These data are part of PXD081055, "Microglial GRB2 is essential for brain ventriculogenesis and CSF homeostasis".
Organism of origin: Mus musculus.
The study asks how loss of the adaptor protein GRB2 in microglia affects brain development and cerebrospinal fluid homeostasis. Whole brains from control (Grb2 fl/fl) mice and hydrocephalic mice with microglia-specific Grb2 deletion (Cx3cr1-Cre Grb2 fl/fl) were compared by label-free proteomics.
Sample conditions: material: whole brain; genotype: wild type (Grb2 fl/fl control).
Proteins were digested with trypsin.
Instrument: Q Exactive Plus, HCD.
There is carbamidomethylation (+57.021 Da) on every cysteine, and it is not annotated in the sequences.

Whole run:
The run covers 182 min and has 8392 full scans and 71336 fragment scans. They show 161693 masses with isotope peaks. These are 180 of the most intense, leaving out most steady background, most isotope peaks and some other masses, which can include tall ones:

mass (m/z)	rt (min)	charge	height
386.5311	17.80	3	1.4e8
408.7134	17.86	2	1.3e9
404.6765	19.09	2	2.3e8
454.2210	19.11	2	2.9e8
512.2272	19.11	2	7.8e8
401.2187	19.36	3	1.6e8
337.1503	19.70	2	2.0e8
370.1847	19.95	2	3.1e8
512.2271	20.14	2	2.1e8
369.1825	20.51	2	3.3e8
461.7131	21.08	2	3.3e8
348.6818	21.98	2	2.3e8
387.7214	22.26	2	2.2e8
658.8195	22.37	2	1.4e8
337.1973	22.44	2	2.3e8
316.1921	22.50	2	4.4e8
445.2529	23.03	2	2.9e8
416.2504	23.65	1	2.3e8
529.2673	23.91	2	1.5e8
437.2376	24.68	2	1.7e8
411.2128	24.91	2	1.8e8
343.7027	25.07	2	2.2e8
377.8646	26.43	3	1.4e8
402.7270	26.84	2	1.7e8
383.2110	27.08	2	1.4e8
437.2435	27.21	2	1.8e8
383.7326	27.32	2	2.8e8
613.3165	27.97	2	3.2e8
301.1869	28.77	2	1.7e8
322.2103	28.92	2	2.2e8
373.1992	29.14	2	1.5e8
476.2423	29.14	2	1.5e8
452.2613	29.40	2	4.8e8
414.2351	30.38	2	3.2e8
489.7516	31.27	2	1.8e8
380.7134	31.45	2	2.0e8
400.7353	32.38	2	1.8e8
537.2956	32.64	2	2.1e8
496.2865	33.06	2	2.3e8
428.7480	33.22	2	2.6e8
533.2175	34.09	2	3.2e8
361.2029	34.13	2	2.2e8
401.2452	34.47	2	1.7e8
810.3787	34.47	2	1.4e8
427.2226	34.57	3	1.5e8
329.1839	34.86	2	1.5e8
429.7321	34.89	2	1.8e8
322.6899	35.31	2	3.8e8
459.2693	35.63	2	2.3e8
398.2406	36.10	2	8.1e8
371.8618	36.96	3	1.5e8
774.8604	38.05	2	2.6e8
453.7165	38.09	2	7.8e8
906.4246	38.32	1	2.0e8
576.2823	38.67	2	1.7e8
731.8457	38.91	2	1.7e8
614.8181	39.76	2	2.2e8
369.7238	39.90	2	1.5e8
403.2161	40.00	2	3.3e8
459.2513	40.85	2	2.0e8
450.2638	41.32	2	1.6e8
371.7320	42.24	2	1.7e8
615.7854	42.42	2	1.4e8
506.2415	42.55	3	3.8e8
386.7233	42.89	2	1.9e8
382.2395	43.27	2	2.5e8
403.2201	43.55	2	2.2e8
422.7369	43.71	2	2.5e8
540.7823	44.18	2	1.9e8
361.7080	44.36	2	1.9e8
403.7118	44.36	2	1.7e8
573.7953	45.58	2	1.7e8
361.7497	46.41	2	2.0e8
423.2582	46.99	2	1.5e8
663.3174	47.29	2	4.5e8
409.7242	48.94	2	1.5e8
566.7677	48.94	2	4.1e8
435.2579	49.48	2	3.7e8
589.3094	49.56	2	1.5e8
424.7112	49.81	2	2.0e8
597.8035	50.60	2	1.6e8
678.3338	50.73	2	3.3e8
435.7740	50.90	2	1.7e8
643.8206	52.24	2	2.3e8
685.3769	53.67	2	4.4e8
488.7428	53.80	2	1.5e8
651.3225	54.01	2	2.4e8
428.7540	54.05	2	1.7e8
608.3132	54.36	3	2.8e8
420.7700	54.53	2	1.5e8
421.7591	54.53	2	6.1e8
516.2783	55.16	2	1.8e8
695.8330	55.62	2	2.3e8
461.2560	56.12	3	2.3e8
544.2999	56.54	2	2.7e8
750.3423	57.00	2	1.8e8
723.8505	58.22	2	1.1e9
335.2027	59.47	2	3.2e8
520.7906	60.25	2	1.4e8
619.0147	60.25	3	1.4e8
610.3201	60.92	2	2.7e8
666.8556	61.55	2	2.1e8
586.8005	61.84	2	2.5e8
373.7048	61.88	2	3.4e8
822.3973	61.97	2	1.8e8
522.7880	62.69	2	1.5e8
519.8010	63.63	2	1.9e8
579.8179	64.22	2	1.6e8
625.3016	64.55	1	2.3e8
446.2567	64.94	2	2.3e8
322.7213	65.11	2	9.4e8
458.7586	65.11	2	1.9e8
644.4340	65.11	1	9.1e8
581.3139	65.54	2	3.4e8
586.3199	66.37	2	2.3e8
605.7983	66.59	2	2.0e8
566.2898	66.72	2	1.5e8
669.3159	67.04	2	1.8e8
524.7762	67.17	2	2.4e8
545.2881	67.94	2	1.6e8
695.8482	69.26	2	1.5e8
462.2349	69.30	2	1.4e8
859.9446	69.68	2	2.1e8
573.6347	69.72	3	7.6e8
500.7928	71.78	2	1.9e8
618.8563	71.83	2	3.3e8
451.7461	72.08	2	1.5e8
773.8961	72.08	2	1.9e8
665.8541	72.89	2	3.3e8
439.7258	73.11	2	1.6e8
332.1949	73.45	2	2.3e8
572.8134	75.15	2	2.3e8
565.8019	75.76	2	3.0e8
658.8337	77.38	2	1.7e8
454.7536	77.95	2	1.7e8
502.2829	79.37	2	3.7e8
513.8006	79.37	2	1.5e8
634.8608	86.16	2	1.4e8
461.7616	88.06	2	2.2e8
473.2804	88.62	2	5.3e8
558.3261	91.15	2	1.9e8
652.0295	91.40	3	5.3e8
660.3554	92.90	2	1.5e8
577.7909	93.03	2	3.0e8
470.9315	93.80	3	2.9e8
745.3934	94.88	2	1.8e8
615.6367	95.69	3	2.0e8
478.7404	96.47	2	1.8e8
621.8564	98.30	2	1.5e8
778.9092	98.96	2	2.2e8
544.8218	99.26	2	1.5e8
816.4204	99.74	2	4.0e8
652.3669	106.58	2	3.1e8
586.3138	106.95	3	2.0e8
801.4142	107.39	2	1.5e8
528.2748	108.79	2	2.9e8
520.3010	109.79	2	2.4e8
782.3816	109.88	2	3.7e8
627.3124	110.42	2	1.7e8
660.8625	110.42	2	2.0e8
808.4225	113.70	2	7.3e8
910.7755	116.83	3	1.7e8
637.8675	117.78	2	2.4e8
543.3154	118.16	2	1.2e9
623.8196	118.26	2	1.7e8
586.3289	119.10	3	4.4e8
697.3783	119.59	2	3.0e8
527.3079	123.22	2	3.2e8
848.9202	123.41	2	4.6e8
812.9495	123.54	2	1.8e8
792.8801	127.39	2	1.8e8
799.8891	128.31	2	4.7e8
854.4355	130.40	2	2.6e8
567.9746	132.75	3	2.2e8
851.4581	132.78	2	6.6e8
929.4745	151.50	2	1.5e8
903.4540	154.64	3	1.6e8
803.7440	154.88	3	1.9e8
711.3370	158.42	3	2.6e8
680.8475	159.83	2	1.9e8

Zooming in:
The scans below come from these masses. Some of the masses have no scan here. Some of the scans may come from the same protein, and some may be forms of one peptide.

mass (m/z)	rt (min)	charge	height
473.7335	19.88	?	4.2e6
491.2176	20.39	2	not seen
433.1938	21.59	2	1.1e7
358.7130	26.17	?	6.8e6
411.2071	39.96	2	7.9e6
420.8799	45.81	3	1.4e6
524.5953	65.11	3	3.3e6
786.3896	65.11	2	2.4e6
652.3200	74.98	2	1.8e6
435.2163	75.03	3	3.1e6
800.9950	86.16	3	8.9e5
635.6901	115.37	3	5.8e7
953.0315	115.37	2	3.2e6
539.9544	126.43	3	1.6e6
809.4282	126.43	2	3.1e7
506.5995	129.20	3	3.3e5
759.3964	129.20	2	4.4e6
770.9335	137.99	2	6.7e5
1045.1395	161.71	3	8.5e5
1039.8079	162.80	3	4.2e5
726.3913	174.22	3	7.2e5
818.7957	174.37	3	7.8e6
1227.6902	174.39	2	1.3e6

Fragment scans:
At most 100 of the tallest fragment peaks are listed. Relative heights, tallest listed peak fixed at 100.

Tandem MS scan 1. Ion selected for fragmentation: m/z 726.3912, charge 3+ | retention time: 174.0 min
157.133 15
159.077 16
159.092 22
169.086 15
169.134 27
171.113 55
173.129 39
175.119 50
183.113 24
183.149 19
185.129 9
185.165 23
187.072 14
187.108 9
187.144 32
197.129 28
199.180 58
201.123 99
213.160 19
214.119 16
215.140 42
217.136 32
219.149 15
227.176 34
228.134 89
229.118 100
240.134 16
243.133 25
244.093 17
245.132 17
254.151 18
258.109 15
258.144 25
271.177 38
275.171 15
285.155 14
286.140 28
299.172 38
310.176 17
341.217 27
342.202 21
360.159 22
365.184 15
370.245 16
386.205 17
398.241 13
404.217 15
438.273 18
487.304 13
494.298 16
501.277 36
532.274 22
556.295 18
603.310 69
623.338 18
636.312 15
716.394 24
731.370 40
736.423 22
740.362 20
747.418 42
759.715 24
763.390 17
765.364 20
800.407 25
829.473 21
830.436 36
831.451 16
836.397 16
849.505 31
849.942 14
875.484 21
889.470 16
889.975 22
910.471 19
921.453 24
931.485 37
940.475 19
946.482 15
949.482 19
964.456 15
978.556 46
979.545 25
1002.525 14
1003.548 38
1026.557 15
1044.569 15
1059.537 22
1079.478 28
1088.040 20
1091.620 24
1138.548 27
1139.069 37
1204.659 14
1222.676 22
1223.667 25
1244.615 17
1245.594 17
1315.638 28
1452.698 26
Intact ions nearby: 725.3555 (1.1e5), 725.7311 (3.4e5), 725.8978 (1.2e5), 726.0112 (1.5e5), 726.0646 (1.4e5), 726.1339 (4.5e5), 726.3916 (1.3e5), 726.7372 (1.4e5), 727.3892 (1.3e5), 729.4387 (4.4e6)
Assignment: no peptide assigned

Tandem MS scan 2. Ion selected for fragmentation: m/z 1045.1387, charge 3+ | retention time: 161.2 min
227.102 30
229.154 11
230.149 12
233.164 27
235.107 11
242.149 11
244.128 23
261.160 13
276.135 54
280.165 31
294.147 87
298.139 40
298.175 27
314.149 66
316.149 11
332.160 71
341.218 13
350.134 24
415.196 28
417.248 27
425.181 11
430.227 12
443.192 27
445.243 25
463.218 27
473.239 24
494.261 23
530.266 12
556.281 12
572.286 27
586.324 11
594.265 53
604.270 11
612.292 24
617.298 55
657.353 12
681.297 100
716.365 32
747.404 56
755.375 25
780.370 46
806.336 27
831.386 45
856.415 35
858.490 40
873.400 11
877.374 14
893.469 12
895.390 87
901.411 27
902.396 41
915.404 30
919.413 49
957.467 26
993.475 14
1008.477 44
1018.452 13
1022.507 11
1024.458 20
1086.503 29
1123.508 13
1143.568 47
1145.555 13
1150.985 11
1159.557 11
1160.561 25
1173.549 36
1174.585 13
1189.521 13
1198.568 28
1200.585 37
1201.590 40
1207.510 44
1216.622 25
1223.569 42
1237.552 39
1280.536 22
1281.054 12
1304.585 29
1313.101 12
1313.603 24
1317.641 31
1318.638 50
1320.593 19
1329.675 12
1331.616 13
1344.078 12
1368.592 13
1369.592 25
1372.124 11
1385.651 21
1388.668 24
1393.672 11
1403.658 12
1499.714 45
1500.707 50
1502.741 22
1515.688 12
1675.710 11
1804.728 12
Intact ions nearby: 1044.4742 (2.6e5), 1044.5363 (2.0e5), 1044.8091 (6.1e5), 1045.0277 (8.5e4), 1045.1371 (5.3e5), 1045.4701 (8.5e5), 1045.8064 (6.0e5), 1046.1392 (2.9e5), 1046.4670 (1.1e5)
Assignment: LM[Oxidation]SANASDLPLSIECFMNDIDVSGTM[Oxidation]NR
Match probability: 0.90
Next best: none in contention
Source protein: Heat shock 70 kDa protein 4 (Hspa4, Q61316)
Peak annotations: 594.265 is y5+, 681.297 is y6+, 780.370 is y7+, 895.390 is y8+, 1008.477 is y9+, 1123.508 is y10+, 1237.552 is y11+, 1368.592 is y12+, 1675.710 is y14+, 1804.728 is y15+, 604.270 is b6+, 806.336 is b8+, 919.413 is b9+, 1329.675 is b13+, 530.266 is y5-CH4SO+, 617.298 is y6-CH4SO+, 716.365 is y7-CH4SO+, 877.374 is y8-H2O+, 1173.549 is y11-CH4SO+, 1304.585 is y12-CH4SO+, 901.411 is b9-H2O+, 902.396 is b9-NH3+, 1198.568 is b12-H2O+, 244.128 is int. VSG, 280.165 is int. PLS-H2O, 298.139 is int. SDL-H2O, 298.175 is int. PLS, 316.149 is int. SDL

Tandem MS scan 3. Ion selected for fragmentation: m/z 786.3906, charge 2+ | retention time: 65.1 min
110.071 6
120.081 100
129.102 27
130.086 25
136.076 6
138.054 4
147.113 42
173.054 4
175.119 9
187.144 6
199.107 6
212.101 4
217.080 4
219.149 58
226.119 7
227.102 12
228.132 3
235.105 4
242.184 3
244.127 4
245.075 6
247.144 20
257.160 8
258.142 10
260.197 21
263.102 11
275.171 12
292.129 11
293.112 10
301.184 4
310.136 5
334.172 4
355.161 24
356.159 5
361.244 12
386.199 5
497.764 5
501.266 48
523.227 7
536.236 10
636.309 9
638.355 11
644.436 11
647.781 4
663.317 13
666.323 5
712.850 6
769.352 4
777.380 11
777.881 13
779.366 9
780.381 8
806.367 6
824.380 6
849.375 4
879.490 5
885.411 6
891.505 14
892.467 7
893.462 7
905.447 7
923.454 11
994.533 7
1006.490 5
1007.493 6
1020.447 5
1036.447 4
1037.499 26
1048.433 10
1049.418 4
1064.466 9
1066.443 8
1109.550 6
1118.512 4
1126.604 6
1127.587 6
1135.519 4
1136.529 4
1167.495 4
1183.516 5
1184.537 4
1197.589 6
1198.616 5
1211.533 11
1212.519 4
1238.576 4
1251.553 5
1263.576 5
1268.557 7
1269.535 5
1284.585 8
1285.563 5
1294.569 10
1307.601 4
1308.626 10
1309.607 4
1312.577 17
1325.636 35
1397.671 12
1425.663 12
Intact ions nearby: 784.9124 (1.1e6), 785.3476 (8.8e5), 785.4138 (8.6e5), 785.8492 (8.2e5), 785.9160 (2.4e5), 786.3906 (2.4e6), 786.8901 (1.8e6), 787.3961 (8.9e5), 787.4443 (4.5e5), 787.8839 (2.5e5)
Assignment: FVSEDDRNTFTLK
Match probability: 0.99
Next best: none in contention
Source protein: Heat shock 70 kDa protein 4 (Hspa4, Q61316)
Peak annotations: 147.113 is y1+, 260.197 is y2+, 361.244 is y3+, 879.490 is y7+, 994.533 is y8+, 497.764 is y8++, 1109.550 is y9+, 1325.636 is y11+, 663.317 is y11++, 712.850 is y12++, 247.144 is b2+, 334.172 is b3+, 849.375 is b7+, 1064.466 is b9+, 1211.533 is b10+, 1312.577 is b11+, 1425.663 is b12+, 129.102 is y1-H2O+, 130.086 is y1-NH3+, 242.184 is y2-H2O+, 1307.601 is y11-H2O+, 1308.626 is y11-NH3+, 1294.569 is b11-H2O+, 647.781 is b11-H2O++, 219.149 is a2+, 1284.585 is a11+, 1397.671 is a12+, 777.380 is prec-H2O++, 777.881 is prec-NH3++, 217.080 is int. SE, 245.075 is int. ED, 120.081 is Imm-F

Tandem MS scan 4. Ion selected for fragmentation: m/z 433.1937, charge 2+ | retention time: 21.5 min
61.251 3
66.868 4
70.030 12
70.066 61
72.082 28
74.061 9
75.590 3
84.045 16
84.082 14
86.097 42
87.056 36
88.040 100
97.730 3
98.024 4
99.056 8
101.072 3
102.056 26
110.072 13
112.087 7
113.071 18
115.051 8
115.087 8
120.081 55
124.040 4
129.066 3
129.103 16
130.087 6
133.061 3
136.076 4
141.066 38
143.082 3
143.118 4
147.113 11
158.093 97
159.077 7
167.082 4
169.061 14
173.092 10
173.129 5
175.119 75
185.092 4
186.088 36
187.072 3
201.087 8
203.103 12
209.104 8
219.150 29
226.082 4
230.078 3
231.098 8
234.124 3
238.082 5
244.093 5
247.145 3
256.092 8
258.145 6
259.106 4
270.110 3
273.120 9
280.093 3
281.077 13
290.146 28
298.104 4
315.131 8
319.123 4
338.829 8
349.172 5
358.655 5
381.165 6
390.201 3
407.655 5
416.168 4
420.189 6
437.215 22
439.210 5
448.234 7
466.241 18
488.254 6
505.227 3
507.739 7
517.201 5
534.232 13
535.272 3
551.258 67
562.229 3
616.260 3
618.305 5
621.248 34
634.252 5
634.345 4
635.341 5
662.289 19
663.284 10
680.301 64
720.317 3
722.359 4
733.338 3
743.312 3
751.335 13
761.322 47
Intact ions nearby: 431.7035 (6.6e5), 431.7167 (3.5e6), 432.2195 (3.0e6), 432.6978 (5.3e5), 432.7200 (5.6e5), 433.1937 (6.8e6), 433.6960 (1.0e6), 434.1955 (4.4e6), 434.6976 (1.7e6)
Assignment: NAENFDR
Match probability: 0.99
Next best: none in contention
Source protein: Isoform Beta-II of Protein kinase C beta type (Prkcb, P68404-2)
Peak annotations: 175.119 is y1+, 290.146 is y2+, 437.215 is y3+, 551.258 is y4+, 680.301 is y5+, 751.335 is y6+, 186.088 is b2+, 315.131 is b3+, 273.120 is y2-NH3+, 420.189 is y3-NH3+, 534.232 is y4-NH3+, 662.289 is y5-H2O+, 169.061 is b2-NH3+, 298.104 is b3-NH3+, 87.056 is a1+, 158.093 is a2+, 173.092 is int. AE-CO, 201.087 is int. AE, 226.082 is int. EN-H2O, 244.093 is int. EN, 84.045 is Imm-E-H2O, 88.040 is Imm-D, 102.056 is Imm-E, 112.087 is Imm-R-NH3, 120.081 is Imm-F

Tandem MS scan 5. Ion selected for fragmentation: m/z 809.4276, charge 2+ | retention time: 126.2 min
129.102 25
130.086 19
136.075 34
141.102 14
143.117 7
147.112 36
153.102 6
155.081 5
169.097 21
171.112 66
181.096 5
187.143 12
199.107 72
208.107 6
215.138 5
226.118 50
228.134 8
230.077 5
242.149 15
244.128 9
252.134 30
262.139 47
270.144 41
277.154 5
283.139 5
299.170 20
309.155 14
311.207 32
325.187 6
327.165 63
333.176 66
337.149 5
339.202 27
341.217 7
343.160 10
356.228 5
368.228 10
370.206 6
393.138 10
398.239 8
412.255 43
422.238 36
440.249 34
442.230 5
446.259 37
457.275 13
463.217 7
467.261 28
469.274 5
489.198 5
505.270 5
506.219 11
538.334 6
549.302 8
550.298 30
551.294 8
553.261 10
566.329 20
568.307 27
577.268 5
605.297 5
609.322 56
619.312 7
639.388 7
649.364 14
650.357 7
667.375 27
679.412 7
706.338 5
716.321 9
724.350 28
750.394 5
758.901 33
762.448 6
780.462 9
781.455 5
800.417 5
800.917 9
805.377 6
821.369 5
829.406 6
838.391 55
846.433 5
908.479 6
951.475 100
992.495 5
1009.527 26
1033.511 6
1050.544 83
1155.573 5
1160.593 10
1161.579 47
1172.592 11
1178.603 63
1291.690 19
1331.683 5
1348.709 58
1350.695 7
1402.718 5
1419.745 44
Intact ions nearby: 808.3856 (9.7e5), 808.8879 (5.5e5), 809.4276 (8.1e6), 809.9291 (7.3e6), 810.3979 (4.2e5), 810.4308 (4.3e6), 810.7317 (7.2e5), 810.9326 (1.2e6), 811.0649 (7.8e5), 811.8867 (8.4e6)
Assignment: TPAGLQVLNDYLADK
Match probability: 0.99
Next best: none in contention
Source protein: Elongation factor 1-beta (Eef1b, O70251)
Peak annotations: 147.112 is y1+, 262.139 is y2+, 333.176 is y3+, 446.259 is y4+, 609.322 is y5+, 724.350 is y6+, 838.391 is y7+, 951.475 is y8+, 1050.544 is y9+, 1178.603 is y10+, 1291.690 is y11+, 1348.709 is y12+, 1419.745 is y13+, 758.901 is y14++, 199.107 is b2+, 270.144 is b3+, 327.165 is b4+, 440.249 is b5+, 568.307 is b6+, 667.375 is b7+, 780.462 is b8+, 1009.527 is b10+, 1172.592 is b11+, 129.102 is y1-H2O+, 130.086 is y1-NH3+, 244.128 is y2-H2O+, 706.338 is y6-H2O+, 821.369 is y7-NH3+, 1033.511 is y9-NH3+, 1160.593 is y10-H2O+, 1161.579 is y10-NH3+, 1331.683 is y12-NH3+, 1402.718 is y13-NH3+, 750.394 is y14-NH3++, 181.096 is b2-H2O+, 252.134 is b3-H2O+, 309.155 is b4-H2O+, 422.238 is b5-H2O+, 550.298 is b6-H2O+, 649.364 is b7-H2O+, 762.448 is b8-H2O+, 992.495 is b10-NH3+, 1155.573 is b11-NH3+, 171.112 is a2+, 242.149 is a3+, 299.170 is a4+, 412.255 is a5+, 800.417 is prec-H2O++, 800.917 is prec-NH3++, 141.102 is int. PA-CO, 169.097 is int. PA, 226.118 is int. PAG, 228.134 is int. QV, 230.077 is int. ND, 277.154 is int. YL, 339.202 is int. PAGL, 341.217 is int. LQV, 343.160 is int. LND, 370.206 is int. AGLQ, 393.138 is int. NDY, 398.239 is int. GLQV, 442.230 is int. VLND, 463.217 is int. DYLA, 467.261 is int. PAGLQ, 506.219 is int. LNDY, 566.329 is int. PAGLQV, 136.075 is Imm-Y

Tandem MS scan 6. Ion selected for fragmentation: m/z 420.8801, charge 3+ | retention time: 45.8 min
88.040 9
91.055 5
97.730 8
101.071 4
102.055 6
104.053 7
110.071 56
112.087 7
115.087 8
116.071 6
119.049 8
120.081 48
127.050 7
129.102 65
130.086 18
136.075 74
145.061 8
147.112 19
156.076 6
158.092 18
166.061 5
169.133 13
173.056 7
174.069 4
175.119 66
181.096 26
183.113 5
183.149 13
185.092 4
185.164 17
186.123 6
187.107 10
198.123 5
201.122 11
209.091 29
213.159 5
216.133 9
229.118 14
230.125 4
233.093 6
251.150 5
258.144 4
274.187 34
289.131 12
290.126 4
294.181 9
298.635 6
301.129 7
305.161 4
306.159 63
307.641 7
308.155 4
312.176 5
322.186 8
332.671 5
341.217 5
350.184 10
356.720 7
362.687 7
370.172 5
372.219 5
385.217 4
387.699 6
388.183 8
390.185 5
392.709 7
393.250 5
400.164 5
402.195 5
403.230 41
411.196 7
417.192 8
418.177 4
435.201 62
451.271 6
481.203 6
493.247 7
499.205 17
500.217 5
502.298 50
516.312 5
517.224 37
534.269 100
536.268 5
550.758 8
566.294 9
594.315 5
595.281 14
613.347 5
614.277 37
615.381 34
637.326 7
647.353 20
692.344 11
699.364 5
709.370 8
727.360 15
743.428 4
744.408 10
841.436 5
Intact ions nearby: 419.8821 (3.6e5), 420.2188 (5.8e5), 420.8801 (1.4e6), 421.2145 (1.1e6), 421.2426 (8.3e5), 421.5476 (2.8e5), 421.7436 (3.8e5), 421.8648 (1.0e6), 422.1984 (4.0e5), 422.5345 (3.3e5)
Assignment: DGSKEPIVEMR
Match probability: 0.99
Next best: none in contention
Source protein: Neural cell adhesion molecule 2 (Ncam2, O35136)
Peak annotations: 175.119 is y1+, 306.159 is y2+, 435.201 is y3+, 534.269 is y4+, 647.353 is y5+, 744.408 is y6+, 173.056 is b2+, 388.183 is b4+, 517.224 is b5+, 614.277 is b6+, 307.641 is b6++, 727.360 is b7+, 158.092 is y1-NH3+, 289.131 is y2-NH3+, 417.192 is y3-H2O+, 418.177 is y3-NH3+, 370.172 is b4-H2O+, 298.635 is b6-H2O++, 88.040 is a1+, 145.061 is a2+, 699.364 is a7+, 402.195 is int. GSKE, 102.055 is Imm-E, 104.053 is Imm-M, 112.087 is Imm-R-NH3

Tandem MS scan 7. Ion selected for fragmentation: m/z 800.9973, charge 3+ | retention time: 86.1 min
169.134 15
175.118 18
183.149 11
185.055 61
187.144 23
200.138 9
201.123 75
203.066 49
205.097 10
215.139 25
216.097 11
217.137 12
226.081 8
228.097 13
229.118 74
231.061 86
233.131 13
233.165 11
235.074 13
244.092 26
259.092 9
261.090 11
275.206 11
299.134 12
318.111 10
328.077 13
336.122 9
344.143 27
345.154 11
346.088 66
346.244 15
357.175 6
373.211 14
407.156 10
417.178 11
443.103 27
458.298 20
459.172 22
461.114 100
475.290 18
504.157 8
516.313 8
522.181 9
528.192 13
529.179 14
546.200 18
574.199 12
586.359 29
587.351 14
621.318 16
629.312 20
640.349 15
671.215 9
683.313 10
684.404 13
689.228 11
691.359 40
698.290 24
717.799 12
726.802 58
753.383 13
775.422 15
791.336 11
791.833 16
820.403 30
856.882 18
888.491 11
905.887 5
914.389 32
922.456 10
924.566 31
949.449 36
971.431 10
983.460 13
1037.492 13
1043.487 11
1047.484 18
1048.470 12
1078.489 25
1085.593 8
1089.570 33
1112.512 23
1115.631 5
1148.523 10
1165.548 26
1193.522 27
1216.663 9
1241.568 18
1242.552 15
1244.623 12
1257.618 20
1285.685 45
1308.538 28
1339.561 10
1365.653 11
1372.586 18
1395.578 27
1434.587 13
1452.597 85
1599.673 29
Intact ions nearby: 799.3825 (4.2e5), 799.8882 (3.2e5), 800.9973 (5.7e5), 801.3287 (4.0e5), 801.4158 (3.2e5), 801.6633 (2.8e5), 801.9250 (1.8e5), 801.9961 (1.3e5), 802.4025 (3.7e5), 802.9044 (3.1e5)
Assignment: DDDDIDLFGSDDEEESEEAKK
Match probability: 0.99
Next best: none in contention
Source protein: Elongation factor 1-beta (Eef1b, O70251)
Peak annotations: 275.206 is y2+, 346.244 is y3+, 475.290 is y4+, 691.359 is y6+, 820.403 is y7+, 949.449 is y8+, 1078.489 is y9+, 1193.522 is y10+, 1308.538 is y11+, 1395.578 is y12+, 698.290 is y12++, 1452.597 is y13+, 726.802 is y13++, 1599.673 is y14+, 856.882 is y15++, 914.389 is y16++, 231.061 is b2+, 346.088 is b3+, 461.114 is b4+, 574.199 is b5+, 689.228 is b6+, 1434.587 is y13-H2O+, 717.799 is y13-H2O++, 791.336 is y14-H2O++, 791.833 is y14-NH3++, 905.887 is y16-NH3++, 328.077 is b3-H2O+, 443.103 is b4-H2O+, 671.215 is b6-H2O+, 203.066 is a2+, 546.200 is a5+, 200.138 is int. AK, 201.123 is int. DI-CO, 205.097 is int. FG, 229.118 is int. DI, 259.092 is int. EE, 344.143 is int. DDI, 407.156 is int. FGSD, 459.172 is int. DDDI

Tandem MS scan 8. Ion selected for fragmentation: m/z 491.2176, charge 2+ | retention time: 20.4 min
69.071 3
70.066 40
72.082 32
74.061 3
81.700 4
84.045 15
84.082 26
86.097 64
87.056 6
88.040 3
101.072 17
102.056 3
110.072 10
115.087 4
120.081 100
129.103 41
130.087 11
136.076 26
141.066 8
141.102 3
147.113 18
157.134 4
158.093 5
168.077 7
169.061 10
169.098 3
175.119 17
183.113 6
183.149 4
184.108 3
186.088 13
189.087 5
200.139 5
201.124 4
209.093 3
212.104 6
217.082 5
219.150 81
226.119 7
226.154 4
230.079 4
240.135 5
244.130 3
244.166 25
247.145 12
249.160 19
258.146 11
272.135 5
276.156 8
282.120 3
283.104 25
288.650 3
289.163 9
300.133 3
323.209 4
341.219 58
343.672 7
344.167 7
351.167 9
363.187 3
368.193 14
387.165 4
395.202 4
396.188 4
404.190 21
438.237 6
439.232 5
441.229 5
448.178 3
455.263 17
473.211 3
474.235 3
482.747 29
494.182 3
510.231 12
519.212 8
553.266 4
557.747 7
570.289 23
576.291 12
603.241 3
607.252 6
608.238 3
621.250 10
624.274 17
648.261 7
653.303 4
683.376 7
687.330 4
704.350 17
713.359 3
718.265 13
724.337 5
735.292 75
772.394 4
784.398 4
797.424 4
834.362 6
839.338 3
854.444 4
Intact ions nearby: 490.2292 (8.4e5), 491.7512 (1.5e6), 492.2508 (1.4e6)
Relative to scan 3, this peptide measures about 590.35 Da lighter. The peaks in common include scan 3's b2+. Moved by the same mass: scan 3's y8+ to 404.190 (y3+ here), y9+ to 519.212 (y4+ here), y11+ to 735.292 (y6+ here).
Assignment: FVSEDDRN
Match probability: 0.99
Next best: none in contention
Source protein: Heat shock 70 kDa protein 4 (Hspa4, Q61316)
Peak annotations: 289.163 is y2+, 404.190 is y3+, 519.212 is y4+, 648.261 is y5+, 735.292 is y6+, 834.362 is y7+, 247.145 is b2+, 272.135 is y2-NH3+, 387.165 is y3-NH3+, 718.265 is y6-NH3+, 219.150 is a2+, 72.082 is Imm-V, 84.045 is Imm-E-H2O, 87.056 is Imm-N, 88.040 is Imm-D, 102.056 is Imm-E, 120.081 is Imm-F

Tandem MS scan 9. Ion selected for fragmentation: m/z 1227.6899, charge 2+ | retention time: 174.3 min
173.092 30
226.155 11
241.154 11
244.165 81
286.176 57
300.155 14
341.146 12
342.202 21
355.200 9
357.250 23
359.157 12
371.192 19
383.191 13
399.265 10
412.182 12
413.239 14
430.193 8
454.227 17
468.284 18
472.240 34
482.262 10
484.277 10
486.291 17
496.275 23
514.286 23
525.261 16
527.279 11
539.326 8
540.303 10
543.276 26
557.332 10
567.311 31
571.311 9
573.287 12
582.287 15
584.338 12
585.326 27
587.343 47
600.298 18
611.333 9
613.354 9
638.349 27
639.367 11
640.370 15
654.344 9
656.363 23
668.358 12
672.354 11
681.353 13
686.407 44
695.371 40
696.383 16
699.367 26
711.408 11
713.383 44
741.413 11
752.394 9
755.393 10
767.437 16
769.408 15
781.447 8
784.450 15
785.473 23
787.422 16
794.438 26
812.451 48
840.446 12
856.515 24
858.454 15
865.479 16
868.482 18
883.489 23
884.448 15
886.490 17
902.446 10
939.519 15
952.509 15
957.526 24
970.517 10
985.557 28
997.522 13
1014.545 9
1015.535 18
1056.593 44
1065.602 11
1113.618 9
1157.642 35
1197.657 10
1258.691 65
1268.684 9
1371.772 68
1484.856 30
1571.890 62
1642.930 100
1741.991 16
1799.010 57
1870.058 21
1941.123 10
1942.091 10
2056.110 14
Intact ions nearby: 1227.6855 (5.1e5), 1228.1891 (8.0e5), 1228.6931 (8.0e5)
Assignment: TALLDAAGVASLLTTAEAVVTEIPK
Match probability: 0.99
Next best: none in contention
Source protein: 60 kDa heat shock protein, mitochondrial (Hspd1, P63038)
Peak annotations: 244.165 is y2+, 357.250 is y3+, 486.291 is y4+, 587.343 is y5+, 686.407 is y6+, 785.473 is y7+, 856.515 is y8+, 985.557 is y9+, 1056.593 is y10+, 1157.642 is y11+, 1258.691 is y12+, 1371.772 is y13+, 1484.856 is y14+, 1571.890 is y15+, 1642.930 is y16+, 1741.991 is y17+, 1799.010 is y18+, 1870.058 is y19+, 2056.110 is y21+, 173.092 is b2+, 286.176 is b3+, 399.265 is b4+, 514.286 is b5+, 585.326 is b6+, 656.363 is b7+, 713.383 is b8+, 812.451 is b9+, 883.489 is b10+, 970.517 is b11+, 226.155 is y2-H2O+, 468.284 is y4-H2O+, 496.275 is b5-H2O+, 567.311 is b6-H2O+, 638.349 is b7-H2O+, 695.371 is b8-H2O+, 794.438 is b9-H2O+, 865.479 is b10-H2O+, 952.509 is b11-H2O+, 1065.602 is b12-H2O+, 557.332 is a6+, 300.155 is int. LDA, 342.202 is int. LLD, 371.192 is int. LDAA, 413.239 is int. ALLD

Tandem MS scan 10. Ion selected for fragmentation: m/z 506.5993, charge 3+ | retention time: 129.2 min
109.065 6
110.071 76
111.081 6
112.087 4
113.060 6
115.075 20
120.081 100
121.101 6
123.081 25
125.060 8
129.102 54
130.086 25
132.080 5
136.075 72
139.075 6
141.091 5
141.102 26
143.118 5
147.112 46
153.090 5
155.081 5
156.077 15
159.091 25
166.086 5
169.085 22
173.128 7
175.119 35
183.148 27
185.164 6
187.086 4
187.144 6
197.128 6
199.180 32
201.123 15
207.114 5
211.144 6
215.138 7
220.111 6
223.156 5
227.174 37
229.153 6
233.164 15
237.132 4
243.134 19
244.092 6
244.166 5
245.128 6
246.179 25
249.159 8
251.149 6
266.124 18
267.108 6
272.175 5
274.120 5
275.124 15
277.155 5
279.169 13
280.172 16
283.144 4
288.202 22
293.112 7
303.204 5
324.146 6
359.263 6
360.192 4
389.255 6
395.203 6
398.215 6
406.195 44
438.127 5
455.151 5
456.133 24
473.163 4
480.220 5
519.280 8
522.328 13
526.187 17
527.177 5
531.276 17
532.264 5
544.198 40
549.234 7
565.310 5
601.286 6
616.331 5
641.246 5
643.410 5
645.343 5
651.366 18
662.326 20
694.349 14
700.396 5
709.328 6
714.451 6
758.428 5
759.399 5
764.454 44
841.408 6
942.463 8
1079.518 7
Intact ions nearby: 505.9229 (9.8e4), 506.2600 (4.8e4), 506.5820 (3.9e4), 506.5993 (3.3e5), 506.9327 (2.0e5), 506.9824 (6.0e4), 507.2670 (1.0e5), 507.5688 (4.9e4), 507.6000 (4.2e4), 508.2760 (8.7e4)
Assignment: QDDGGAPILEYIVK
Match probability: 0.99
Next best: none in contention
Source protein: Neural cell adhesion molecule 2 (Ncam2, O35136)
Peak annotations: 147.112 is y1+, 246.179 is y2+, 359.263 is y3+, 522.328 is y4+, 651.366 is y5+, 764.454 is y6+, 244.092 is b2+, 473.163 is b5+, 544.198 is b6+, 641.246 is b7+, 129.102 is y1-H2O+, 130.086 is y1-NH3+, 229.153 is y2-NH3+, 455.151 is b5-H2O+, 456.133 is b5-NH3+, 526.187 is b6-H2O+, 527.177 is b6-NH3+, 759.399 is prec++, 406.195 is int. LEY, 519.280 is int. ILEY, 616.331 is int. PILEY, 136.075 is Imm-Y

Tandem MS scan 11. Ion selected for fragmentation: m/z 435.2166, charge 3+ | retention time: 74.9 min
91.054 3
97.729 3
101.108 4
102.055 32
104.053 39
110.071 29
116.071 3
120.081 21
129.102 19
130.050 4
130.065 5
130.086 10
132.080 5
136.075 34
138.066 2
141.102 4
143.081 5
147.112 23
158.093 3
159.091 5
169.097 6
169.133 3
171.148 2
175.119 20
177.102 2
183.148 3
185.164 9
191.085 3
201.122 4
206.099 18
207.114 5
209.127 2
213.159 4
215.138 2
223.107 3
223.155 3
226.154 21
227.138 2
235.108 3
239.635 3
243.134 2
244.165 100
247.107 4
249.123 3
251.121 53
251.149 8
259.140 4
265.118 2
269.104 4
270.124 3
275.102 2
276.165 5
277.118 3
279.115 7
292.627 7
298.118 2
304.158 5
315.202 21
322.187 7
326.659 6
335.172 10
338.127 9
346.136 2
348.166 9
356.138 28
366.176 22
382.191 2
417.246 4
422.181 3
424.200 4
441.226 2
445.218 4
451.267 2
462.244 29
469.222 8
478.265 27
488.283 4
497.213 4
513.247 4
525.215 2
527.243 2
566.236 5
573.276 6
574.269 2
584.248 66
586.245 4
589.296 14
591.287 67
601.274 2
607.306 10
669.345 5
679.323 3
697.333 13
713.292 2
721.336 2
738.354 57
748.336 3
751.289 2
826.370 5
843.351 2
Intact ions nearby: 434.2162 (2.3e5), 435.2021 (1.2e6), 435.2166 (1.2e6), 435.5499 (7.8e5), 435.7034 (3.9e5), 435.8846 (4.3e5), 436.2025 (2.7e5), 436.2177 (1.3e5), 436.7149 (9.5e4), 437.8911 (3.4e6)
Assignment: SMHLDIEYAPK
Match probability: 0.99
Next best: none in contention
Source protein: Neural cell adhesion molecule 2 (Ncam2, O35136)
Peak annotations: 147.112 is y1+, 244.165 is y2+, 315.202 is y3+, 478.265 is y4+, 239.635 is y4++, 607.306 is y5+, 304.158 is y5++, 356.138 is b3+, 469.222 is b4+, 584.248 is b5+, 292.627 is b5++, 697.333 is b6+, 826.370 is b7+, 129.102 is y1-H2O+, 130.086 is y1-NH3+, 226.154 is y2-H2O+, 227.138 is y2-NH3+, 589.296 is y5-H2O+, 338.127 is b3-H2O+, 566.236 is b5-H2O+, 679.323 is b6-H2O+, 191.085 is a2+, 441.226 is a4+, 141.102 is int. AP-CO, 169.097 is int. AP, 207.114 is int. YA-CO, 215.138 is int. IE-CO, 223.155 is int. HL-CO, 235.108 is int. YA, 243.134 is int. IE, 251.149 is int. HL, 269.104 is int. MH, 366.176 is int. HLD, 382.191 is int. MHL, 497.213 is int. MHLD, 101.108 is Imm-K, 102.055 is Imm-E, 104.053 is Imm-M, 110.071 is Imm-H, 136.075 is Imm-Y

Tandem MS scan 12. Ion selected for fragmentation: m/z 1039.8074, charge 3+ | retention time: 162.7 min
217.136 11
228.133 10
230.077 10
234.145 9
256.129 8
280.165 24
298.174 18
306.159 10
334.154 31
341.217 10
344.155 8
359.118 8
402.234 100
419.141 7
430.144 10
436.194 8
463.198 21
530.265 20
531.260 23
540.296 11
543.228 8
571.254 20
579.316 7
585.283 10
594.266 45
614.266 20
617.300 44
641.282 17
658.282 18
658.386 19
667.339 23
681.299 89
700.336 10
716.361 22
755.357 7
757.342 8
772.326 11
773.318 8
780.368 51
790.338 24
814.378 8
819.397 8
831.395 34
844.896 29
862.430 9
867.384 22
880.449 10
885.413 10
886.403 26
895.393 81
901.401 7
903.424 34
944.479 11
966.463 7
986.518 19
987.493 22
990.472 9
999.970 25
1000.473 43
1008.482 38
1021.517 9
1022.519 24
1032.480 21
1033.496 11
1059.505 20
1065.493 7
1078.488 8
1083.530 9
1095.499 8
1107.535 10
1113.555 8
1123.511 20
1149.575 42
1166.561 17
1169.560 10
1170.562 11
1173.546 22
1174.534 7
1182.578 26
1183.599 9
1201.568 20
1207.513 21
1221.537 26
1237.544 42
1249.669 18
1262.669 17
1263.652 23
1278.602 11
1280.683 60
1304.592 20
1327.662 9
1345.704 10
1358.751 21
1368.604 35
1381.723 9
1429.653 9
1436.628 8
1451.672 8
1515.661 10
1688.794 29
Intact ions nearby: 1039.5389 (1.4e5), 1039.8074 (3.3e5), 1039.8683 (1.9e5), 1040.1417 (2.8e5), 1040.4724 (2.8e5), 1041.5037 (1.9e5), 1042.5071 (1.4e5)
Compared with scan 2, this peptide measures about 15.99 Da lighter. Shared peaks include scan 2's y5+, y6+, y7+, y8+, y9+, y10+, y11+ and y12+. Moved by the same mass: that scan's b8+ to 790.338, b9+ to 903.424.
Assignment: LMSANASDLPLSIECFMNDIDVSGTM[Oxidation]NR
Match probability: 0.99
Next best: none in contention
Source protein: Heat shock 70 kDa protein 4 (Hspa4, Q61316)
Peak annotations: 436.194 is y3+, 594.266 is y5+, 681.299 is y6+, 780.368 is y7+, 895.393 is y8+, 1008.482 is y9+, 1123.511 is y10+, 1237.544 is y11+, 1368.604 is y12+, 1515.661 is y13+, 790.338 is b8+, 903.424 is b9+, 1000.473 is b10+, 1113.555 is b11+, 530.265 is y5-CH4SO+, 617.300 is y6-CH4SO+, 831.395 is y8-CH4SO+, 944.479 is y9-CH4SO+, 990.472 is y9-H2O+, 1059.505 is y10-CH4SO+, 1173.546 is y11-CH4SO+, 1304.592 is y12-CH4SO+, 571.254 is b6-NH3+, 658.282 is b7-NH3+, 772.326 is b8-H2O+, 773.318 is b8-NH3+, 885.413 is b9-H2O+, 886.403 is b9-NH3+, 1182.578 is b12-H2O+, 217.136 is a2+, 280.165 is int. PLS-H2O, 298.174 is int. PLS, 344.155 is int. SANA, 700.336 is int. PLSIEC

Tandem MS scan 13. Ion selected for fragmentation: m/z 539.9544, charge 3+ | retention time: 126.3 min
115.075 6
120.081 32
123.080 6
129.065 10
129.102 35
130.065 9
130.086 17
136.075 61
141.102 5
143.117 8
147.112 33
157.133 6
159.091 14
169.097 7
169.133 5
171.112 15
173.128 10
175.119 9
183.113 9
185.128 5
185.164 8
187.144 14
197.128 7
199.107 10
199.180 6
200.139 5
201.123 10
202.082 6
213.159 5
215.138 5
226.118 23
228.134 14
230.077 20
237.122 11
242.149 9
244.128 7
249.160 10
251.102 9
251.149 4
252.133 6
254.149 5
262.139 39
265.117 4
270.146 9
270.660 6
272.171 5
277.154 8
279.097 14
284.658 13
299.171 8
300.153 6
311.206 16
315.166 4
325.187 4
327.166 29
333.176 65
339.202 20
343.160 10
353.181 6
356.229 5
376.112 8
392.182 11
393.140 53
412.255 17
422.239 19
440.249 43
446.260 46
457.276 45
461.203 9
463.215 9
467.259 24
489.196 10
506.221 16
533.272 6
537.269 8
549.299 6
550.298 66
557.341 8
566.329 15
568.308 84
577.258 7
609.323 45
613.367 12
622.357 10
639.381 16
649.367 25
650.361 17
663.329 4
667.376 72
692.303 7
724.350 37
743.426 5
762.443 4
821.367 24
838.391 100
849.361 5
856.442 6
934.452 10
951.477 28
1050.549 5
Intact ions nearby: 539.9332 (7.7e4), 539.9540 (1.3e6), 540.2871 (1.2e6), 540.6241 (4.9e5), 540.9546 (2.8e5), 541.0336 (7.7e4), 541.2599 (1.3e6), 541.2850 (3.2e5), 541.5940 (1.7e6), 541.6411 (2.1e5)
Same neutral mass as scan 5, in a different charge state and at about the same time. The peaks in common include scan 5's y2+, y3+, y4+, y5+, y6+, y7+, y8+ and y9+.
Assignment: TPAGLQVLNDYLADK
Match probability: 0.99
Next best: none in contention
Source protein: Elongation factor 1-beta (Eef1b, O70251)
Peak annotations: 147.112 is y1+, 262.139 is y2+, 333.176 is y3+, 446.260 is y4+, 609.323 is y5+, 724.350 is y6+, 838.391 is y7+, 951.477 is y8+, 1050.549 is y9+, 199.107 is b2+, 270.146 is b3+, 327.166 is b4+, 440.249 is b5+, 568.308 is b6+, 667.376 is b7+, 129.102 is y1-H2O+, 130.086 is y1-NH3+, 244.128 is y2-H2O+, 315.166 is y3-H2O+, 821.367 is y7-NH3+, 934.452 is y8-NH3+, 252.133 is b3-H2O+, 422.239 is b5-H2O+, 550.298 is b6-H2O+, 649.367 is b7-H2O+, 762.443 is b8-H2O+, 171.112 is a2+, 242.149 is a3+, 299.171 is a4+, 412.255 is a5+, 639.381 is a7+, 129.065 is int. AG, 141.102 is int. PA-CO, 157.133 is int. LA-CO, 169.097 is int. PA, 185.128 is int. LA, 185.164 is int. VL-CO, 200.139 is int. QV-CO, 202.082 is int. ND-CO, 213.159 is int. VL, 226.118 is int. PAG, 228.134 is int. QV, 230.077 is int. ND, 249.160 is int. YL-CO, 251.102 is int. DY-CO, 277.154 is int. YL, 279.097 is int. DY, 300.153 is int. LAD, 339.202 is int. PAGL, 343.160 is int. LND, 392.182 is int. DYL, 393.140 is int. NDY, 463.215 is int. DYLA, 467.259 is int. PAGLQ, 506.221 is int. LNDY, 566.329 is int. PAGLQV, 136.075 is Imm-Y

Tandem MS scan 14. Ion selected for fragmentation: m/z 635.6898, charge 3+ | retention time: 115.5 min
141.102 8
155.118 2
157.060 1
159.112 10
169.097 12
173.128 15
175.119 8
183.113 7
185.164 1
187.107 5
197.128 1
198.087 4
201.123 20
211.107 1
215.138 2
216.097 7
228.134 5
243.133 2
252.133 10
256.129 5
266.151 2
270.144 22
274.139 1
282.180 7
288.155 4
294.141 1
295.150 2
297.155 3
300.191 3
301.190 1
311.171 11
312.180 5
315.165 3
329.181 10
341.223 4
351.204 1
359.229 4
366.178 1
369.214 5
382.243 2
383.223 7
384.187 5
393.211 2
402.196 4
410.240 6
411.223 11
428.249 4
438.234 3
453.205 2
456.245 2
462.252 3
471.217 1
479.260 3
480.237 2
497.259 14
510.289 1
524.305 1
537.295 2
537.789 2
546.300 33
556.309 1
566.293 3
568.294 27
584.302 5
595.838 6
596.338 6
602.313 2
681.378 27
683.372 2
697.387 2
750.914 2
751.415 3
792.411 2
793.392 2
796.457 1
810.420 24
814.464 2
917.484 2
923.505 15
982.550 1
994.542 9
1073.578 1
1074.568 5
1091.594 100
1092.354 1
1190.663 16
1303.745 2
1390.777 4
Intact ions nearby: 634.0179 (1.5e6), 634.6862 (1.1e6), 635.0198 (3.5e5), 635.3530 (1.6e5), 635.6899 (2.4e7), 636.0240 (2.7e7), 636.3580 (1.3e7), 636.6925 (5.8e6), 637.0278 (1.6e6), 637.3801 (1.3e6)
Assignment: ISSVQSIVPALEIANAHR
Match probability: 0.99
Next best: none in contention
Source protein: 60 kDa heat shock protein, mitochondrial (Hspd1, P63038)
Peak annotations: 175.119 is y1+, 312.180 is y2+, 497.259 is y4+, 568.294 is y5+, 681.378 is y6+, 810.420 is y7+, 923.505 is y8+, 462.252 is y8++, 994.542 is y9+, 1091.594 is y10+, 546.300 is y10++, 1190.663 is y11+, 595.838 is y11++, 1303.745 is y12+, 1390.777 is y13+, 201.123 is b2+, 288.155 is b3+, 602.313 is b6+, 814.464 is b8+, 982.550 is b10+, 295.150 is y2-NH3+, 792.411 is y7-H2O+, 793.392 is y7-NH3+, 1073.578 is y10-H2O+, 1074.568 is y10-NH3+, 537.295 is y10-H2O++, 537.789 is y10-NH3++, 750.914 is y14-H2O++, 751.415 is y14-NH3++, 183.113 is b2-H2O+, 270.144 is b3-H2O+, 369.214 is b4-H2O+, 584.302 is b6-H2O+, 697.387 is b7-H2O+, 796.457 is b8-H2O+, 173.128 is a2+, 141.102 is int. PA-CO, 159.112 is int. SV-CO, 169.097 is int. PA, 187.107 is int. SV, 197.128 is int. VP, 198.087 is int. QS-H2O, 215.138 is int. LE-CO, 216.097 is int. QS, 228.134 is int. VQ, 243.133 is int. LE, 256.129 is int. SSV-H2O, 274.139 is int. SSV, 282.180 is int. PAL, 297.155 is int. SVQ-H2O, 300.191 is int. SIV, 311.171 is int. QSI-H2O, 315.165 is int. SVQ, 329.181 is int. QSI, 402.196 is int. SSVQ, 411.223 is int. PALE, 428.249 is int. VQSI, 524.305 is int. PALEI, 596.338 is y11++ isotope

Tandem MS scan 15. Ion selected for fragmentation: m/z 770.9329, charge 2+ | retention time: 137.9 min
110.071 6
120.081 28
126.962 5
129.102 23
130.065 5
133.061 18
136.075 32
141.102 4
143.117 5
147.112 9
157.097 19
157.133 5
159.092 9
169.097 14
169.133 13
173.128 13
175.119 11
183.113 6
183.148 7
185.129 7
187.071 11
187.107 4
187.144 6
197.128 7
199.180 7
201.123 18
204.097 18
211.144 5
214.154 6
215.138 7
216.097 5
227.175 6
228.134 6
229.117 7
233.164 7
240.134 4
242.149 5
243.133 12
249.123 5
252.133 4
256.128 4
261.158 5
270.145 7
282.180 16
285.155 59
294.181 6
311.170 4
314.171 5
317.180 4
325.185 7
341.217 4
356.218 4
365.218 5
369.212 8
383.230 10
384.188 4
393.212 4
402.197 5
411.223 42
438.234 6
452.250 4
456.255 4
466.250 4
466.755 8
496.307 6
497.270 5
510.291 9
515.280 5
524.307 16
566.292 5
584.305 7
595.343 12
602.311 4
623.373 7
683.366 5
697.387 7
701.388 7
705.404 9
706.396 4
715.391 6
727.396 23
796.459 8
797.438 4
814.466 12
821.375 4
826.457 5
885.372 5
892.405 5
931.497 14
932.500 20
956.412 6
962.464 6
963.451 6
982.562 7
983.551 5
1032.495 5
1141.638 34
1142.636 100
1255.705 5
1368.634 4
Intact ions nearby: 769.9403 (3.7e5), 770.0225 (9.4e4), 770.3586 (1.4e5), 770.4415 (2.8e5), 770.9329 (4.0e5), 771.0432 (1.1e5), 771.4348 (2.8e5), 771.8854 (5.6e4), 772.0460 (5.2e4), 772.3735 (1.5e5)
Against scan 14, the neutral mass is about 364.20 Da lighter. Recurring here: that scan's b2+, b6+, b8+ and b10+. Moved by the same mass: scan 14's y4+ to 133.061 (y1+ here), y5+ to 204.097 (y2+ here), y6+ to 317.180 (y3+ here), y10+ to 727.396 (y7+ here), y11+ to 826.457 (y8+ here).
Assignment: ISSVQSIVPALEIAN
Match probability: 0.99
Next best: none in contention
Source protein: 60 kDa heat shock protein, mitochondrial (Hspd1, P63038)
Peak annotations: 133.061 is y1+, 204.097 is y2+, 317.180 is y3+, 727.396 is y7+, 826.457 is y8+, 201.123 is b2+, 515.280 is b5+, 602.311 is b6+, 715.391 is b7+, 814.466 is b8+, 982.562 is b10+, 187.071 is y2-NH3+, 183.113 is b2-H2O+, 270.145 is b3-H2O+, 369.212 is b4-H2O+, 497.270 is b5-H2O+, 584.305 is b6-H2O+, 697.387 is b7-H2O+, 796.459 is b8-H2O+, 797.438 is b8-NH3+, 173.128 is a2+

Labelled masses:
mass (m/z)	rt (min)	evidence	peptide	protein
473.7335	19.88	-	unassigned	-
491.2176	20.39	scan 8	FVSEDDRN	Hspa4
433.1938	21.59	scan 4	NAENFDR	Prkcb
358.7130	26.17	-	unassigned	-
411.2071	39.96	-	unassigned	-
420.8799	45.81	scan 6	DGSKEPIVEMR	Ncam2
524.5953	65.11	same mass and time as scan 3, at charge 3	FVSEDDRNTFTLK	Hspa4
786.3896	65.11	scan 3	FVSEDDRNTFTLK	Hspa4
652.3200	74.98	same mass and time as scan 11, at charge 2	SMHLDIEYAPK	Ncam2
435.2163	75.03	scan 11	SMHLDIEYAPK	Ncam2
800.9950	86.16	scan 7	DDDDIDLFGSDDEEESEEAKK	Eef1b
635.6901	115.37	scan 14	ISSVQSIVPALEIANAHR	Hspd1
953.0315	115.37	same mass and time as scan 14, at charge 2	ISSVQSIVPALEIANAHR	Hspd1
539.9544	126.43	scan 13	TPAGLQVLNDYLADK	Eef1b
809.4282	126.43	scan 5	TPAGLQVLNDYLADK	Eef1b
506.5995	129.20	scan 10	QDDGGAPILEYIVK	Ncam2
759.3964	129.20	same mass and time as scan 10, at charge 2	QDDGGAPILEYIVK	Ncam2
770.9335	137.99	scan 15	ISSVQSIVPALEIAN	Hspd1
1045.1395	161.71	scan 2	LM[Oxidation]SANASDLPLSIECFMNDIDVSGTM[Oxidation]NR	Hspa4
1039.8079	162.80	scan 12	LMSANASDLPLSIECFMNDIDVSGTM[Oxidation]NR	Hspa4
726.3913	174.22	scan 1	unassigned	-
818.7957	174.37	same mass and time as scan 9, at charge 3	TALLDAAGVASLLTTAEAVVTEIPK	Hspd1
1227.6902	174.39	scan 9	TALLDAAGVASLLTTAEAVVTEIPK	Hspd1

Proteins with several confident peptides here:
- Scans 2, 3, 8 and 12: 3 peptides of Heat shock 70 kDa protein 4 (Hspa4, Q61316). These scans cover residues 276-303 and 640-652 of its 841 residues.
- Scans 5, 7 and 13: 2 peptides of Elongation factor 1-beta (Eef1b, O70251). These scans cover residues 8-22 and 97-117 of its 225 residues.
- Scans 6, 10 and 11: 3 peptides of Neural cell adhesion molecule 2 (Ncam2, O35136). These scans cover residues 392-402, 616-629 and 763-773 of its 837 residues.
- Scans 9, 14 and 15: 3 peptides of 60 kDa heat shock protein, mitochondrial (Hspd1, P63038). These scans cover residues 251-268 and 527-551 of its 573 residues.